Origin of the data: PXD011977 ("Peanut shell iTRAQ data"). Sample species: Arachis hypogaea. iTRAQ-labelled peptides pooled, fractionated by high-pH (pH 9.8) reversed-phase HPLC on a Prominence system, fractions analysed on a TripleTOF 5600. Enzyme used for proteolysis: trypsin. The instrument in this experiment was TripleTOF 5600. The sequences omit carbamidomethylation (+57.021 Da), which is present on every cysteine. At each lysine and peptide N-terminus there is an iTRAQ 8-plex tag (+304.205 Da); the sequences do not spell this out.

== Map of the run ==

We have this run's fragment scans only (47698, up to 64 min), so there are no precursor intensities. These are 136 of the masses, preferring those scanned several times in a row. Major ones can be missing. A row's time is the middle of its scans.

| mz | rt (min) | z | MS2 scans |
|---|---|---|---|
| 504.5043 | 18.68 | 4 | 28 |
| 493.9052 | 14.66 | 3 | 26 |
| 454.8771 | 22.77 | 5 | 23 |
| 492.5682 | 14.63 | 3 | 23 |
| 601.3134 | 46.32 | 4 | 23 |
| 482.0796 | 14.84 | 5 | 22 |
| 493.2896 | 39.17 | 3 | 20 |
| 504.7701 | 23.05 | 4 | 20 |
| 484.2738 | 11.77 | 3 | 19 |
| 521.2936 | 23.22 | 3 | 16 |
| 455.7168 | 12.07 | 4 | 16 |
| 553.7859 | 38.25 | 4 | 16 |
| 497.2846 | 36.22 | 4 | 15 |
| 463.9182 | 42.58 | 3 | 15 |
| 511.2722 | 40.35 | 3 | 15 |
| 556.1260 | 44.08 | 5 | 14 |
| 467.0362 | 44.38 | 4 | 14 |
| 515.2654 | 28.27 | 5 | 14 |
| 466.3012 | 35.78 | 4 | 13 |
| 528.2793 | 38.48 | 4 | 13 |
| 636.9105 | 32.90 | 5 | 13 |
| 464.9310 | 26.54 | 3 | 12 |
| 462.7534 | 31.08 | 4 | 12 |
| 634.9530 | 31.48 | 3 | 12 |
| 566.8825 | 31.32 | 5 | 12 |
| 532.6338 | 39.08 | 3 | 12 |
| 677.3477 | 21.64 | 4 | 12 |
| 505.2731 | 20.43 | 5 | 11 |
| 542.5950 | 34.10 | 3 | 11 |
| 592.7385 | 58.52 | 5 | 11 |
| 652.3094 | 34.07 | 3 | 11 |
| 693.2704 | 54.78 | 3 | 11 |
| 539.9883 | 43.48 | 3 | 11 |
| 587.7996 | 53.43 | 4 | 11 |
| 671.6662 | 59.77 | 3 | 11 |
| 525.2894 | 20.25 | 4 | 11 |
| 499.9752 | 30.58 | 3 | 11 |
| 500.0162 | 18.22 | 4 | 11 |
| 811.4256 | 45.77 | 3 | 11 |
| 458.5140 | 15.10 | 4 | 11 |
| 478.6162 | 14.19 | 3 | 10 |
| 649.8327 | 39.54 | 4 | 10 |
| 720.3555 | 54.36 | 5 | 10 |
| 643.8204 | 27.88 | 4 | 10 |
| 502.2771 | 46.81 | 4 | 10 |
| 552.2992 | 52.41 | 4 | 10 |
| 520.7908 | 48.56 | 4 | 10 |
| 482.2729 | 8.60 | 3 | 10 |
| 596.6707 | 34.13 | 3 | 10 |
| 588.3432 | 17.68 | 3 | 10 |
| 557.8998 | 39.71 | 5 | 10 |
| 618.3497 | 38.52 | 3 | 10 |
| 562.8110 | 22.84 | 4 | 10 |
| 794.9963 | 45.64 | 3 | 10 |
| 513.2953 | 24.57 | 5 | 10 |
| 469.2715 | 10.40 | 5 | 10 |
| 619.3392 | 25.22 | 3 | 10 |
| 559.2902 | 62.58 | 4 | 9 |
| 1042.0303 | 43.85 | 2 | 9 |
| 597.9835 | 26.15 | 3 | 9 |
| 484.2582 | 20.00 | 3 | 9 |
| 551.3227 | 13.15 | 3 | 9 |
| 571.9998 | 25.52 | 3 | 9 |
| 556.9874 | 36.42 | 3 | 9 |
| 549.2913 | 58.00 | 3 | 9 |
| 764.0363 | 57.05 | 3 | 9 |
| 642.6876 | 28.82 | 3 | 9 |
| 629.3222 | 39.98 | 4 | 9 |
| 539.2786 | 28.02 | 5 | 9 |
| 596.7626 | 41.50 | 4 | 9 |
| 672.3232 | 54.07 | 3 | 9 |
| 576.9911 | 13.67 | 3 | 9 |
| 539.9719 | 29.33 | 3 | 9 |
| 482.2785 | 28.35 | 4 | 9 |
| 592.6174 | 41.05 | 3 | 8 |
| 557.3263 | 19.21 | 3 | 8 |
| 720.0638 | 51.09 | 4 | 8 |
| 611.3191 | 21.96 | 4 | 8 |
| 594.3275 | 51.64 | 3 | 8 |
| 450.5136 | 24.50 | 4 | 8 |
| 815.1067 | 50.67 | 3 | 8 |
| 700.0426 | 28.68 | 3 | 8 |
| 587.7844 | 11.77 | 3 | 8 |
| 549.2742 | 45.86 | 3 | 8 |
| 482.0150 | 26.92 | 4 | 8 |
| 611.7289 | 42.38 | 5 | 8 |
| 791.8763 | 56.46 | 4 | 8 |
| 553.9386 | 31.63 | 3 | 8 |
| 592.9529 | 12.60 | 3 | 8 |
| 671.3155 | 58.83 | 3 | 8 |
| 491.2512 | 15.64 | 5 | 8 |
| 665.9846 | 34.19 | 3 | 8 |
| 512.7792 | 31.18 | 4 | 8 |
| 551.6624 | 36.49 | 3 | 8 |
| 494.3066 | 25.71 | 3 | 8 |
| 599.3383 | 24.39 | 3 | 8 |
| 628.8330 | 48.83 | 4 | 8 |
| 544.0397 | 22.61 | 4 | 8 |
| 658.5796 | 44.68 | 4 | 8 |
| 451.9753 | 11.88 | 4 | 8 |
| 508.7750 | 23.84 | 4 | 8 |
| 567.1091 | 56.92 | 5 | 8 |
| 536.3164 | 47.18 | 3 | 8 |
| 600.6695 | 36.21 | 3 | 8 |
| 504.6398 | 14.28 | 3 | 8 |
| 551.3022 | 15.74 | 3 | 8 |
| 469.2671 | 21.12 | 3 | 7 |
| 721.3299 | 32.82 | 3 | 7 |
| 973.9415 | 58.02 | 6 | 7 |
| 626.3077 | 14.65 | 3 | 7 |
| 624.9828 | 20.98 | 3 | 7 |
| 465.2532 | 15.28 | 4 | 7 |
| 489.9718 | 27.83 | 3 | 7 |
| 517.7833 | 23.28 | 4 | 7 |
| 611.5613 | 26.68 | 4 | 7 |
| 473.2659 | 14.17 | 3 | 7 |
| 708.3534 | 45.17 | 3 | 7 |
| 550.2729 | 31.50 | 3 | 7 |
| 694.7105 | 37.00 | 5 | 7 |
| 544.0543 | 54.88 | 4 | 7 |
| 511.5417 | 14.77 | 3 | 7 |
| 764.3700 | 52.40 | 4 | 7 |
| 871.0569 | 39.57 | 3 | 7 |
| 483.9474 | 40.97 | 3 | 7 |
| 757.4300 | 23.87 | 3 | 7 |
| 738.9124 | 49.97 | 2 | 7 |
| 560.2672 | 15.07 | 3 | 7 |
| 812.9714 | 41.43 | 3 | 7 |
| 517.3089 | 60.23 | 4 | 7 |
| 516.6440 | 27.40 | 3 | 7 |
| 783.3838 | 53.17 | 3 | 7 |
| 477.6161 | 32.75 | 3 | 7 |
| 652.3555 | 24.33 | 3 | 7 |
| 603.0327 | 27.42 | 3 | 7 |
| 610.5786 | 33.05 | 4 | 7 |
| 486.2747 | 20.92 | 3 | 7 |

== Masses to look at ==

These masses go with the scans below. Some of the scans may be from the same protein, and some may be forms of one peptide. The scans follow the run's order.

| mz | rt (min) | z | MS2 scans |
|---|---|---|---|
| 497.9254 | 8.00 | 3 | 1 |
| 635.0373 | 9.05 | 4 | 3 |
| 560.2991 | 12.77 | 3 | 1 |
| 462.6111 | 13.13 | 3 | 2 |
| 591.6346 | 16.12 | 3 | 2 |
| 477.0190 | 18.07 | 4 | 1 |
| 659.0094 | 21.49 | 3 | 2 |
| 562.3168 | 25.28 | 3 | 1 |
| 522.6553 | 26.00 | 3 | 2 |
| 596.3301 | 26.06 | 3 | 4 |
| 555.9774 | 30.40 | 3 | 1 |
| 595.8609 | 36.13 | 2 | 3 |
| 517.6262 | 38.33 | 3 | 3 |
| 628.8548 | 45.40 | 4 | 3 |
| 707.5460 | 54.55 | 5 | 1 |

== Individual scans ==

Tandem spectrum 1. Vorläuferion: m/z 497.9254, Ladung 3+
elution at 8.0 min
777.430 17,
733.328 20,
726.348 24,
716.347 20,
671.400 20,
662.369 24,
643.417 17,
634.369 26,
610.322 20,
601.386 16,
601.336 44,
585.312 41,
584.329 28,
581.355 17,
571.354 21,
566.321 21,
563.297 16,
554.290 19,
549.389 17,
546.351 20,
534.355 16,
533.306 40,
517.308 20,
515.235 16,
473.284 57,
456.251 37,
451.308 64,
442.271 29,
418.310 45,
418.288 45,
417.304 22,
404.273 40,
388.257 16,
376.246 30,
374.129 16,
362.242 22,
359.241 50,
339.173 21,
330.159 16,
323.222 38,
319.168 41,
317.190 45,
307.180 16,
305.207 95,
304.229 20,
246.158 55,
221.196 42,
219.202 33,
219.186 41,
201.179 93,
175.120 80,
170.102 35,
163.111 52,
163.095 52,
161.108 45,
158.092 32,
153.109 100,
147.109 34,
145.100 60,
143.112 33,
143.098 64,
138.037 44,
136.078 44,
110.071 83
Assignments: y1 = 175.120, y2 = 246.158, y3 = 359.241, y4 = 473.284, y5 = 601.336, b1 = 418.288, b3 = 662.369, y1-NH3 = 158.092, y4-NH3 = 456.251, y5-NH3 = 584.329, a3 = 634.369
Likeliest peptide: IDENDQNLAR
Posterior probability: 99%
Alternative assignments: none close
Protein: spermidine synthase (Ahy_A05g025310, A0A445D8G8)

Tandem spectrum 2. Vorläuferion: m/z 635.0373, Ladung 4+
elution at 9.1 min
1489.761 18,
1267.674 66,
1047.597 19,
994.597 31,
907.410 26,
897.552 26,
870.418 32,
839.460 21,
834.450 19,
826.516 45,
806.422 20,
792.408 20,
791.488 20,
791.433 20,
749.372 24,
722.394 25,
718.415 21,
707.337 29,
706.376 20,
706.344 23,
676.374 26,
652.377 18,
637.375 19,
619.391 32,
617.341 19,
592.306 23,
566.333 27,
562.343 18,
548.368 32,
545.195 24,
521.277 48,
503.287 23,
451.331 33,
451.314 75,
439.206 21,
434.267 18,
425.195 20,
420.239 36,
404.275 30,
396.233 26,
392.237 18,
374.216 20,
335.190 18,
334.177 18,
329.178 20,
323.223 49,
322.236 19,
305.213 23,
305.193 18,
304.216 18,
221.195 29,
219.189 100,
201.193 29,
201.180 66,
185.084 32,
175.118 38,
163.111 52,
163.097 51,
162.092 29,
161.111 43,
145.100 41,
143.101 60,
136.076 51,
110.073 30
Assignments: none
Likeliest peptide: no reliable match

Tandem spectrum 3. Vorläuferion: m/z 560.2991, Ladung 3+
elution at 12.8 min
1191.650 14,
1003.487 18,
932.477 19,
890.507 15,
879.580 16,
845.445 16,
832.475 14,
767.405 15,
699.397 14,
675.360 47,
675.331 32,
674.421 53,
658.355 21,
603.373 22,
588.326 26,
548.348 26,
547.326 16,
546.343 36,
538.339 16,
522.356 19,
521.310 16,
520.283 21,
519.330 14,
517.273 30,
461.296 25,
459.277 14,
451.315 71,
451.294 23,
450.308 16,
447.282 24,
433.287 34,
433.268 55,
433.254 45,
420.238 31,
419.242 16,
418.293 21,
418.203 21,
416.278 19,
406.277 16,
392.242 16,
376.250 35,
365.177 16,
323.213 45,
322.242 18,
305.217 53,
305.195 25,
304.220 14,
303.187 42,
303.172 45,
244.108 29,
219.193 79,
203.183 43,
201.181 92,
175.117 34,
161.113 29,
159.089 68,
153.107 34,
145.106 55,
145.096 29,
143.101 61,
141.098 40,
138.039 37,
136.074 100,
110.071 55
Assignments: y1 = 175.117, y3 = 303.172, y4 = 418.203, y5 = 517.273, y6 = 588.326, y7 = 675.331, y9 = 845.445, y10 = 932.477, y11 = 1003.487, b1 = 433.268, b2 = 546.343, b3 = 674.421, b5 = 832.475
Likeliest peptide: QIQASGISAVDAGR with an M+2 precursor
Posterior probability: 99%
Alternative assignments: none close
Protein: Flowering time control protein FCA (Ahy_A01g001100, A0A445EM28)

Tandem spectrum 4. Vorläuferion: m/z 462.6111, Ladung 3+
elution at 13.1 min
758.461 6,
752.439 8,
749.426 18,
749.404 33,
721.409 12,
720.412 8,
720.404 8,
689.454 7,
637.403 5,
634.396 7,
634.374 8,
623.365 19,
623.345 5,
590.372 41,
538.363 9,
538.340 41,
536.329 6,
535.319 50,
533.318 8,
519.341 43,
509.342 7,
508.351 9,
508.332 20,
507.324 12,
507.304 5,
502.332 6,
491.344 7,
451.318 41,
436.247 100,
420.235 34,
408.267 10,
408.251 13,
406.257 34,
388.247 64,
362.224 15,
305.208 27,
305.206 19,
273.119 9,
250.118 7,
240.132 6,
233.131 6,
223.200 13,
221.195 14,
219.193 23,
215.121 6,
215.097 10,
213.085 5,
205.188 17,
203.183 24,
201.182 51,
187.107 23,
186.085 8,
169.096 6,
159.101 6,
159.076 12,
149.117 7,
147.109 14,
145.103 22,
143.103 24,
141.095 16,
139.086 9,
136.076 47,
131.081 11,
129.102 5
Assignments: y1 = 451.318, y2 = 538.340, y3 = 637.403, y4 = 752.439, b1 = 436.247, b2 = 535.319, b3 = 634.396, b4 = 749.426, a1 = 408.251, a2 = 507.324, a4 = 721.409, cleaved tag = 305.208, b2 13C = 536.329
Likeliest peptide: MVVDVSK
Posterior probability: 99%
Alternative assignments: none close
Protein: spermidine synthase (Ahy_A05g025310, A0A445D8G8)
Probably mixed in: TLAVSANYPDGK/4 at m/z 461.76, with y2 = 508.332, b2 = 519.341, b3 = 590.372, y3 = 623.365, b4 = 689.454, y4 = 720.412

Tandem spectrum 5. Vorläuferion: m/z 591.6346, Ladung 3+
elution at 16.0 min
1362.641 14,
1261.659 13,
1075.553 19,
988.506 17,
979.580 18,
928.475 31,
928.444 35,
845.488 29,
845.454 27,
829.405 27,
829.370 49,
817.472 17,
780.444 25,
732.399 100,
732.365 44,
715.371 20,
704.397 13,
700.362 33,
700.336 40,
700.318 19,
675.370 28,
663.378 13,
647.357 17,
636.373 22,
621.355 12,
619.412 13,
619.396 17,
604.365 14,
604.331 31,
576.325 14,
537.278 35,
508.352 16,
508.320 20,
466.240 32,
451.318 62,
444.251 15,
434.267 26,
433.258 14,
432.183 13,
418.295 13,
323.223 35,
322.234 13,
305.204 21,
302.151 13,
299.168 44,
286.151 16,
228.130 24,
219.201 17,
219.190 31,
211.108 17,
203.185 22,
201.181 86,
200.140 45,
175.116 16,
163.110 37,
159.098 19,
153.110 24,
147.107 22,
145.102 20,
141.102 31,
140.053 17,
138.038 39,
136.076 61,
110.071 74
Assignments: y1 = 175.116, y3 = 466.240, y4 = 537.278, y5 = 700.336, y6 = 829.370, y7 = 928.444, b1 = 433.258, b3 = 604.331, b4 = 675.370, b5 = 732.399, b6 = 845.488, y2-NH3 = 286.151, b5-NH3 = 715.371, a3 = 576.325, a5 = 704.397, a6 = 817.472, Y immonium = 136.076
Likeliest peptide: QGNAGIVEYAYQR
Posterior probability: 99%
Alternative assignments: none close
Protein: Coatomer subunit alpha (Ahy_A09g042704, A0A445BGN3)

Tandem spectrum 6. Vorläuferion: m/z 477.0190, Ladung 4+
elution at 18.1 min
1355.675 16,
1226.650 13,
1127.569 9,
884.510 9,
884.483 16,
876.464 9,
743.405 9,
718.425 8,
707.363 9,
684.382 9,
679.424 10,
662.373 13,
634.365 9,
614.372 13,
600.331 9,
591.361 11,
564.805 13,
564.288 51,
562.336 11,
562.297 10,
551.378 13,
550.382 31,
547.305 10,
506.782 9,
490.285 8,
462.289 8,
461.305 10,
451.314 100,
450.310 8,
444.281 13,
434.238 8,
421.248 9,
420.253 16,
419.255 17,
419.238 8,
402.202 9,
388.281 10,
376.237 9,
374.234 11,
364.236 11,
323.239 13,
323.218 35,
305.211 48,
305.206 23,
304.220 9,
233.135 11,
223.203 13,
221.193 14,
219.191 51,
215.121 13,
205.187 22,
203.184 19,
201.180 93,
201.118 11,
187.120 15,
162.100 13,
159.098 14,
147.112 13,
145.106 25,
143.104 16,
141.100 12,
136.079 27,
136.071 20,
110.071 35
Assignments: y1 = 451.314, y2 = 550.382, y3 = 679.424, b1 = 461.305, b4 = 884.483, b6 = 1127.569, b6 2+ = 564.288, b7 = 1226.650, b8 = 1355.675, b4-NH3 2+ = 434.238, cleaved tag = 305.211, y2 13C = 551.378
Likeliest peptide: RFFEQDVEVK
Posterior probability: 99%
Alternative assignments: none close
Protein: Fe2OG dioxygenase domain-containing protein (Ahy_B08g091930, A0A444Y2V4)

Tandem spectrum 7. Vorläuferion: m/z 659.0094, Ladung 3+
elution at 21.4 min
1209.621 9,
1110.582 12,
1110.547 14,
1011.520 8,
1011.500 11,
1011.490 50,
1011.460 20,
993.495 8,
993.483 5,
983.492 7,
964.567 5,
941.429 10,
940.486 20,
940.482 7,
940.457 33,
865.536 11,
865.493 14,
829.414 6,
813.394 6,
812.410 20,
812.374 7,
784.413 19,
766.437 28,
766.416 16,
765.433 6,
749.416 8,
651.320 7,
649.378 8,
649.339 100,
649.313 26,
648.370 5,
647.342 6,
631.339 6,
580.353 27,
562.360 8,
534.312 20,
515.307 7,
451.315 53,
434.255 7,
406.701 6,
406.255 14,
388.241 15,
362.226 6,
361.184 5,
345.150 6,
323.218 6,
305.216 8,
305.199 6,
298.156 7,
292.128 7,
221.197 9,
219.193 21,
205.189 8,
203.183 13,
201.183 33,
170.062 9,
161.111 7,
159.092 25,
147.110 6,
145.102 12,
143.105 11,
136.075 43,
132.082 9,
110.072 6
Assignments: y1 = 451.315, y2 = 580.353, y3 = 766.437, y4 = 865.493, y5 = 964.567, b1 = 406.255, b2 = 534.312, b3 = 649.339, b4 = 812.410, b5 = 940.457, b6 = 1011.500, b7 = 1110.582, b8 = 1209.621, y3-NH3 = 749.416, b3-H2O = 631.339, b6-H2O = 993.495, a4 = 784.413, a6 = 983.492, int. YQ = 292.128, Y immonium = 136.075, W immonium = 159.092
Likeliest peptide: TQDYQAVVWEK
Posterior probability: 90%
Alternative assignments: none close

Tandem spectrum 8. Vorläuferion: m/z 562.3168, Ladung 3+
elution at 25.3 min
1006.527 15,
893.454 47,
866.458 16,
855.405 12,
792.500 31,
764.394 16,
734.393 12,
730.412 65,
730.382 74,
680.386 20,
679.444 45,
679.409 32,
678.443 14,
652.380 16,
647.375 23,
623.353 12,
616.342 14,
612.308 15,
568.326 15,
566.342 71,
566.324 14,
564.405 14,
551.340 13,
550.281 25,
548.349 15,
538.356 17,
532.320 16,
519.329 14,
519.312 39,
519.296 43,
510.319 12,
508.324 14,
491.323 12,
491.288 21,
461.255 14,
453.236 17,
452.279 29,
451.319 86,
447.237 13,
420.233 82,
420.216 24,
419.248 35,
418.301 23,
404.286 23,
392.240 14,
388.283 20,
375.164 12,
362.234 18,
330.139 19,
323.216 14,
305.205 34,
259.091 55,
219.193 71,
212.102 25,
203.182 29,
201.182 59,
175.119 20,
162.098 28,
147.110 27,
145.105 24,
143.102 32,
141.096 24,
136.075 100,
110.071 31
Assignments: y1 = 451.319, y2 = 566.342, y3 = 679.444, y4 = 792.500, b1 = 420.233, b2 = 519.312, b3 = 616.342, b4 = 730.412, b5 = 893.454, b6 = 1006.527, y2-H2O = 548.349, a1 = 392.240, a2 = 491.323, int. PNY = 375.164, Y immonium = 136.075, cleaved tag = 305.205
Likeliest peptide: DVPNYLLDK
Posterior probability: 99%
Alternative assignments: none close
Protein: RNA helicase (Ahy_B06g079787, A0A444YG69)

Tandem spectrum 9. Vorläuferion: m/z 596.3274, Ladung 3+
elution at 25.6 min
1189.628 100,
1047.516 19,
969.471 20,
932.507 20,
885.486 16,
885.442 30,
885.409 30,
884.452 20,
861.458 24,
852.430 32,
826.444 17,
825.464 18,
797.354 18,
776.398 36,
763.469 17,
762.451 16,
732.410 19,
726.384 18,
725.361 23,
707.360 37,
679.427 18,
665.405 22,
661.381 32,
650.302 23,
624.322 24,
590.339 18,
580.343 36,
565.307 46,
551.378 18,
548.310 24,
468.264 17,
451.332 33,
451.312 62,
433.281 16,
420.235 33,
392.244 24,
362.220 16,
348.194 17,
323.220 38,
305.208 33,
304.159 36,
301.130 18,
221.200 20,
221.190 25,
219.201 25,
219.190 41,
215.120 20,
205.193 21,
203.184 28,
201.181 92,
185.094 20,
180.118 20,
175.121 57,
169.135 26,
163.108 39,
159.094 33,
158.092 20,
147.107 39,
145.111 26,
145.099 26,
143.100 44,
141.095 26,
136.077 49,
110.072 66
Assignments: y1 = 451.312, b1 = 420.235, b2 = 548.310, b3 = 661.381, b4 = 732.410, b5 = 861.458, b6 = 932.507, a1 = 392.244, precursor-H2O 3+ = 590.339, Y immonium = 136.077, cleaved tag = 305.208
Likeliest peptide: DQLAEALYQK
Posterior probability: 99%
Alternative assignments: none close
Protein: Tripeptidyl-peptidase 2 (Ahy_A09g042494, A0A445BG52)

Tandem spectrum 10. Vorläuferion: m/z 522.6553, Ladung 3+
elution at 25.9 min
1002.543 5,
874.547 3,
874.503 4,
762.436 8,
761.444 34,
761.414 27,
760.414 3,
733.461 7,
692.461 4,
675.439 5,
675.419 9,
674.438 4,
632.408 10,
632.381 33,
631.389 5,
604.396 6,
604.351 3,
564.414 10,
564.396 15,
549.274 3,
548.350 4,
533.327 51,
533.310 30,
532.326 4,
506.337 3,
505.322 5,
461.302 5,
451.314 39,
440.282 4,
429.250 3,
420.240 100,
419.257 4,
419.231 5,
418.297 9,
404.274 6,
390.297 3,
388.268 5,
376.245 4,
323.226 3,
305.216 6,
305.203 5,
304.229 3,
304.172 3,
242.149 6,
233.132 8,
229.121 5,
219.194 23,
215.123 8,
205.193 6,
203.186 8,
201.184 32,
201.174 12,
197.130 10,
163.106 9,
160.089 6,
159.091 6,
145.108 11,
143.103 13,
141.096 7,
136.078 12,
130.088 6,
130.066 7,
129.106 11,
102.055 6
Assignments: y1 = 451.314, y2 = 564.396, y3 = 692.461, b1 = 420.240, b2 = 533.327, b3 = 632.381, b4 = 761.444, b5 = 874.503, b6 = 1002.543, y3-H2O = 674.438, y3-NH3 = 675.439, a2 = 505.322, a3 = 604.396, int. LQ = 242.149, E immonium = 102.055, b4 13C = 762.436
Likeliest peptide: DIVELQLK
Posterior probability: 50%
Alternative assignments: DLVELQIK (prob. 50%)
The sequence fits with Ile and with Leu.
Protein: Biotin carboxyl carrier protein of acetyl-CoA carboxylase (Ahy_B04g073659, A0A444ZQZ4)

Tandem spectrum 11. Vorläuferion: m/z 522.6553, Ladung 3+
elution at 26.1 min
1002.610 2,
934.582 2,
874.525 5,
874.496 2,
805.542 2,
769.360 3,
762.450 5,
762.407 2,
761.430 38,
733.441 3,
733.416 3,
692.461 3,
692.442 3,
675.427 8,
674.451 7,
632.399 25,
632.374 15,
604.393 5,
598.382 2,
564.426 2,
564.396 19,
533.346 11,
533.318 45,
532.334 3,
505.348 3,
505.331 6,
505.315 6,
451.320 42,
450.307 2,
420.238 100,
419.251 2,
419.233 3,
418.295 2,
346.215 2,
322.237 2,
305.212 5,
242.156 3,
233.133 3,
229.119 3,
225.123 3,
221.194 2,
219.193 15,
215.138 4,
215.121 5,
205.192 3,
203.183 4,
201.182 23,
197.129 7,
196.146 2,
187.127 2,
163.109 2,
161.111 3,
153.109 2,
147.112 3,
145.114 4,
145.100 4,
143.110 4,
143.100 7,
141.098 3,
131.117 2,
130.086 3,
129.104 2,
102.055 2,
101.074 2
Assignments: y1 = 451.320, y2 = 564.396, y3 = 692.461, y4 = 805.542, y5 = 934.582, b1 = 420.238, b2 = 533.318, b3 = 632.399, b4 = 761.430, b5 = 874.525, b6 = 1002.610, y3-H2O = 674.451, y3-NH3 = 675.427, a2 = 505.331, a3 = 604.393, a4 = 733.441, int. VE = 229.119, E immonium = 102.055, cleaved tag = 305.212
Likeliest peptide: DIVELQLK
Posterior probability: 50%
Alternative assignments: DLVELQIK (prob. 50%)
The sequence fits with Ile and with Leu.
Protein: Biotin carboxyl carrier protein of acetyl-CoA carboxylase (Ahy_B04g073659, A0A444ZQZ4)

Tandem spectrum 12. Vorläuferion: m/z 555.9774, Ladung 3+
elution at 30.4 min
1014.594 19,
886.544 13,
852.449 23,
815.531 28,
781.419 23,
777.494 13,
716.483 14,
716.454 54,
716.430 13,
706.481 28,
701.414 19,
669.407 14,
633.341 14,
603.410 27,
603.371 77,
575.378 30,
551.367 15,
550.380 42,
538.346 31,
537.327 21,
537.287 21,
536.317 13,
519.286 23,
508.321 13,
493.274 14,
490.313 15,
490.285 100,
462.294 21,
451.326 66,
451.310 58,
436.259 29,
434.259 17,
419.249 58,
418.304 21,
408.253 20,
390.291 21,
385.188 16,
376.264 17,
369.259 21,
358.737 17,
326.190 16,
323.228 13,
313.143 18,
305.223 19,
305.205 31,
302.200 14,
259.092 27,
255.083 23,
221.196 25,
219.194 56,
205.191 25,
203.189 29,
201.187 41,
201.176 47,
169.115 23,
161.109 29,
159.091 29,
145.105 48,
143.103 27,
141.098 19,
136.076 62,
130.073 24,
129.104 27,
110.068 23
Assignments: y1 = 451.326, y2 = 538.346, y3 = 701.414, b1 = 418.304, b3 = 603.371, a1 = 390.291, a3 = 575.378, Y immonium = 136.076
Likeliest peptide: IGQSFQYSK
Posterior probability: 75%
Alternative assignments: none close
Protein: Uncharacterized protein (DS421_19g642650, A0A6B9V4L4), if the peptide is right

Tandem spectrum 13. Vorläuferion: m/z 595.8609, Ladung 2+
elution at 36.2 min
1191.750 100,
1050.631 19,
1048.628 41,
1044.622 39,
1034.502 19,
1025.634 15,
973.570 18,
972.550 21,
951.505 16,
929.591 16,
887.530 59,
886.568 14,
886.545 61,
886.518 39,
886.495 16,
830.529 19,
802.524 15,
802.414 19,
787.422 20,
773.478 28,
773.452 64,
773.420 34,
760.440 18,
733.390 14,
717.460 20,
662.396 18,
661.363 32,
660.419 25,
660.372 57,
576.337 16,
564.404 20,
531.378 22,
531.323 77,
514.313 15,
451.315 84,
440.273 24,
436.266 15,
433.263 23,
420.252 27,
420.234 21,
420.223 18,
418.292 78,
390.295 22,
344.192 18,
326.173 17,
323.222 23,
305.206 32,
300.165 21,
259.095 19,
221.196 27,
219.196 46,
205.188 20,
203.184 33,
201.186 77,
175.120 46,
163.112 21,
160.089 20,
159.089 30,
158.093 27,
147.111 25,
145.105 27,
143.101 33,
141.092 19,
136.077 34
Assignments: y1 = 175.120, y5 = 531.323, y6 = 660.372, y7 = 773.452, b1 = 418.292, b2 = 531.378, b3 = 660.419, b4 = 717.460, b5 = 830.529, b6 = 929.591, y1-NH3 = 158.093, y3-NH3 = 344.192, y5-NH3 = 514.313, a1 = 390.295, a5 = 802.524
Likeliest peptide: ILEGLVSR
Posterior probability: 99%
Alternative assignments: none close
Protein: Tripeptidyl-peptidase 2 (Ahy_A09g042494, A0A445BG52)

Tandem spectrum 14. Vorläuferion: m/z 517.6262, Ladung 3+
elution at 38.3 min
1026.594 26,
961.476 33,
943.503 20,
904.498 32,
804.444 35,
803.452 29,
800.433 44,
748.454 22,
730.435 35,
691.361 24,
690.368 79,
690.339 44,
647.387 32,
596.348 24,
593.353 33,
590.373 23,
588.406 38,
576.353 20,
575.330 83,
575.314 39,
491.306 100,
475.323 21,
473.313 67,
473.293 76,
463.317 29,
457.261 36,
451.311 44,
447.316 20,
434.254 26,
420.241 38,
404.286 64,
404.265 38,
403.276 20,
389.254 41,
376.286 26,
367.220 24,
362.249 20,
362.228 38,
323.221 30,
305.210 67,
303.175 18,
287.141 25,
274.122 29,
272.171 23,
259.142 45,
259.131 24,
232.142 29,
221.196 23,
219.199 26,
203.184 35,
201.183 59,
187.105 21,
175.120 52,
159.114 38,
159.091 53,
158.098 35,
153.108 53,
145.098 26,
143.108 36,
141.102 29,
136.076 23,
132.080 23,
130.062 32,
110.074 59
Assignments: y1 = 175.120, y3 = 389.254, y4 = 575.330, y5 = 690.368, y6 = 803.452, y7 = 904.498, y8 = 961.476, b1 = 404.286, b2 = 491.306, b3 = 590.373, b4 = 647.387, b5 = 748.454, y1-NH3 = 158.098, y2-NH3 = 259.142, y8-H2O = 943.503, b2-H2O = 473.293, b5-H2O = 730.435, a1 = 376.286, a2 = 463.317, W immonium = 159.091, cleaved tag = 305.210, y5 13C = 691.361
Likeliest peptide: VSVGTLDWITR
Posterior probability: 99%
Alternative assignments: none close
Protein: HMA domain-containing protein (Ahy_A03g010565, A0A445DML3)

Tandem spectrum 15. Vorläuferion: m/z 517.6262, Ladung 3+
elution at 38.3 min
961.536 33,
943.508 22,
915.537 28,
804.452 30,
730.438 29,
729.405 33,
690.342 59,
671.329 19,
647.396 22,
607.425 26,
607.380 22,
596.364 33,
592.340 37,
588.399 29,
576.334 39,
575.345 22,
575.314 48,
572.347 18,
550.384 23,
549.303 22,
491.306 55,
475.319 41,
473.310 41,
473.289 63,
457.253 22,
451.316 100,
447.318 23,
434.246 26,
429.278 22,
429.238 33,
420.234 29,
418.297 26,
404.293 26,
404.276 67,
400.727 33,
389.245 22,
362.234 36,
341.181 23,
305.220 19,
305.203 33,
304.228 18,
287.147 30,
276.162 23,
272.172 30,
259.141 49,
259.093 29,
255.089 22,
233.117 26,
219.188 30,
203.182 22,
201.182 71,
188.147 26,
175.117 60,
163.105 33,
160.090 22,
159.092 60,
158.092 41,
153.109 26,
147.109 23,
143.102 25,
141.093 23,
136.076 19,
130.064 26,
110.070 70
Same precursor as scan 14 and at about the same time. Shared peaks include scan 14's b1, b2, b4, y1 and y3.
Assignments: y1 = 175.117, y2 = 276.162, y3 = 389.245, y4 = 575.314, y5 = 690.342, b1 = 404.276, b2 = 491.306, b4 = 647.396, y1-NH3 = 158.092, y2-NH3 = 259.141, y8-H2O = 943.508, b2-H2O = 473.289, b5-H2O = 730.438, W immonium = 159.092
Likeliest peptide: VSVGTLDWITR
Posterior probability: 99%
Alternative assignments: none close
Protein: HMA domain-containing protein (Ahy_A03g010565, A0A445DML3)

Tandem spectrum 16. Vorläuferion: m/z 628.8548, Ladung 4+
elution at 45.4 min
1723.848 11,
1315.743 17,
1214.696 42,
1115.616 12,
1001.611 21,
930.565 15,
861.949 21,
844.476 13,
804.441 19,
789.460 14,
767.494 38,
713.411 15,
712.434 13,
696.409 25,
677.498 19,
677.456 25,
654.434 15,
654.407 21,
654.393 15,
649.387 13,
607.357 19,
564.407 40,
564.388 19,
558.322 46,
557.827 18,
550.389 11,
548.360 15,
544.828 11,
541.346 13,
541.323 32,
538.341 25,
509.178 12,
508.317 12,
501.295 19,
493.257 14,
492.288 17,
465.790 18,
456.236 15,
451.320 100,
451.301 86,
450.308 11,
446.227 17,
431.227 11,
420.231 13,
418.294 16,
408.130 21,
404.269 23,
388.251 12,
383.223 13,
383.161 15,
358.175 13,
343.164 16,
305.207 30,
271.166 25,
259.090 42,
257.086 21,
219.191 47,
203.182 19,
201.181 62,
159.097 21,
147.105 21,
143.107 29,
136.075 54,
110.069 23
Assignments: y1 = 451.320, y2 = 564.407, y3 = 677.498, b1 = 404.269, b2 = 541.346, b2 2+ = 271.166, b3 = 654.434, b4 = 767.494, b5 = 930.565, b5 2+ = 465.790, b6 = 1001.611, b6 2+ = 501.295, b7 = 1115.616, b7 2+ = 558.322, b8 = 1214.696, b9 = 1315.743, b11 2+ = 804.441, b12 2+ = 861.949, b6-H2O 2+ = 492.288, b9-H2O 2+ = 649.387, int. TYED = 509.178, H immonium = 110.069, Y immonium = 136.075, cleaved tag = 305.207
Likeliest peptide: VHLIYANVTYEDILLK
Posterior probability: 99%
Alternative assignments: none close
Protein: NADH-cytochrome b5 reductase (Ahy_A06g028971, A0A445CS99)

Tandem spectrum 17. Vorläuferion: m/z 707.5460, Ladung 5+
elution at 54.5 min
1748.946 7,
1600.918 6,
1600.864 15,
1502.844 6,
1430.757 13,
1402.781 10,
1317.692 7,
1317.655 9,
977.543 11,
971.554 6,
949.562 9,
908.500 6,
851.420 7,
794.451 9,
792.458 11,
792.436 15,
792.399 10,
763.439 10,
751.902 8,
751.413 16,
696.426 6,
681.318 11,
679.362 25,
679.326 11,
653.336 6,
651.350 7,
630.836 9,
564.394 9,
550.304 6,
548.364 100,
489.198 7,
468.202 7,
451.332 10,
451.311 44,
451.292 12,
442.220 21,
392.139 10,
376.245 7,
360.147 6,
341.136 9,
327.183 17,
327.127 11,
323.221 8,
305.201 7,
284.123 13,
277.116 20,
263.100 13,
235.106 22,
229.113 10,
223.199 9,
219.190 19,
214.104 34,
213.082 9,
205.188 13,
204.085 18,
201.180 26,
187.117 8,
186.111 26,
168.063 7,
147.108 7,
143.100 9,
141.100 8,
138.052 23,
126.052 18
Assignments: none
Likeliest peptide: not identified

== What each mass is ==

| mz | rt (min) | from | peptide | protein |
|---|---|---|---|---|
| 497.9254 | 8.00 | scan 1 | IDENDQNLAR | spermidine synthase (A0A445D8G8) |
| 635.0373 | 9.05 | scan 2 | unassigned | - |
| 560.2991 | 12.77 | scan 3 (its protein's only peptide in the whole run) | QIQASGISAVDAGR with an M+2 precursor | Flowering time control protein FCA (A0A445EM28) (rests on one peptide) |
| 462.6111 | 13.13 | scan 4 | MVVDVSK | spermidine synthase (A0A445D8G8) |
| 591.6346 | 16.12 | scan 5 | QGNAGIVEYAYQR | Coatomer subunit alpha (A0A445BGN3) |
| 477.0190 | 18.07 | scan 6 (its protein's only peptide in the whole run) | RFFEQDVEVK | Fe2OG dioxygenase domain-containing protein (A0A444Y2V4) (rests on one peptide) |
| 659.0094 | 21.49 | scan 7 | TQDYQAVVWEK | - |
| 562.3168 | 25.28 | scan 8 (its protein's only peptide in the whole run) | DVPNYLLDK | RNA helicase (A0A444YG69) (rests on one peptide) |
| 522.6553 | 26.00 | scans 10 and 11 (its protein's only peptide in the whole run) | DIVELQLK (I or L uncertain) | Biotin carboxyl carrier protein of acetyl-CoA carboxylase (A0A444ZQZ4) (rests on one peptide) |
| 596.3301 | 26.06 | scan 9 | DQLAEALYQK | Tripeptidyl-peptidase 2 (A0A445BG52) |
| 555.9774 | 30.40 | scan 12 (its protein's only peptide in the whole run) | IGQSFQYSK (uncertain) | Uncharacterized protein (A0A6B9V4L4), if the peptide is right (rests on one peptide) |
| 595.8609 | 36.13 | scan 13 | ILEGLVSR | Tripeptidyl-peptidase 2 (A0A445BG52) |
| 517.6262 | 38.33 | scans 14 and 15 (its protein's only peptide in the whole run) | VSVGTLDWITR | HMA domain-containing protein (A0A445DML3) (rests on one peptide) |
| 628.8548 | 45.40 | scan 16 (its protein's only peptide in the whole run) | VHLIYANVTYEDILLK | NADH-cytochrome b5 reductase (A0A445CS99) (rests on one peptide) |
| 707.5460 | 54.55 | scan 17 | unassigned | - |

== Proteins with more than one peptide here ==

- Scans 1 and 4: 2 peptides of spermidine synthase (Ahy_A05g025310, A0A445D8G8). These scans cover residues 157-163 and 298-307 of its 355 residues.
- Scans 9 and 13: 2 peptides of Tripeptidyl-peptidase 2 (Ahy_A09g042494, A0A445BG52). These scans cover residues 1199-1206 and 1262-1271 of its 1391 residues.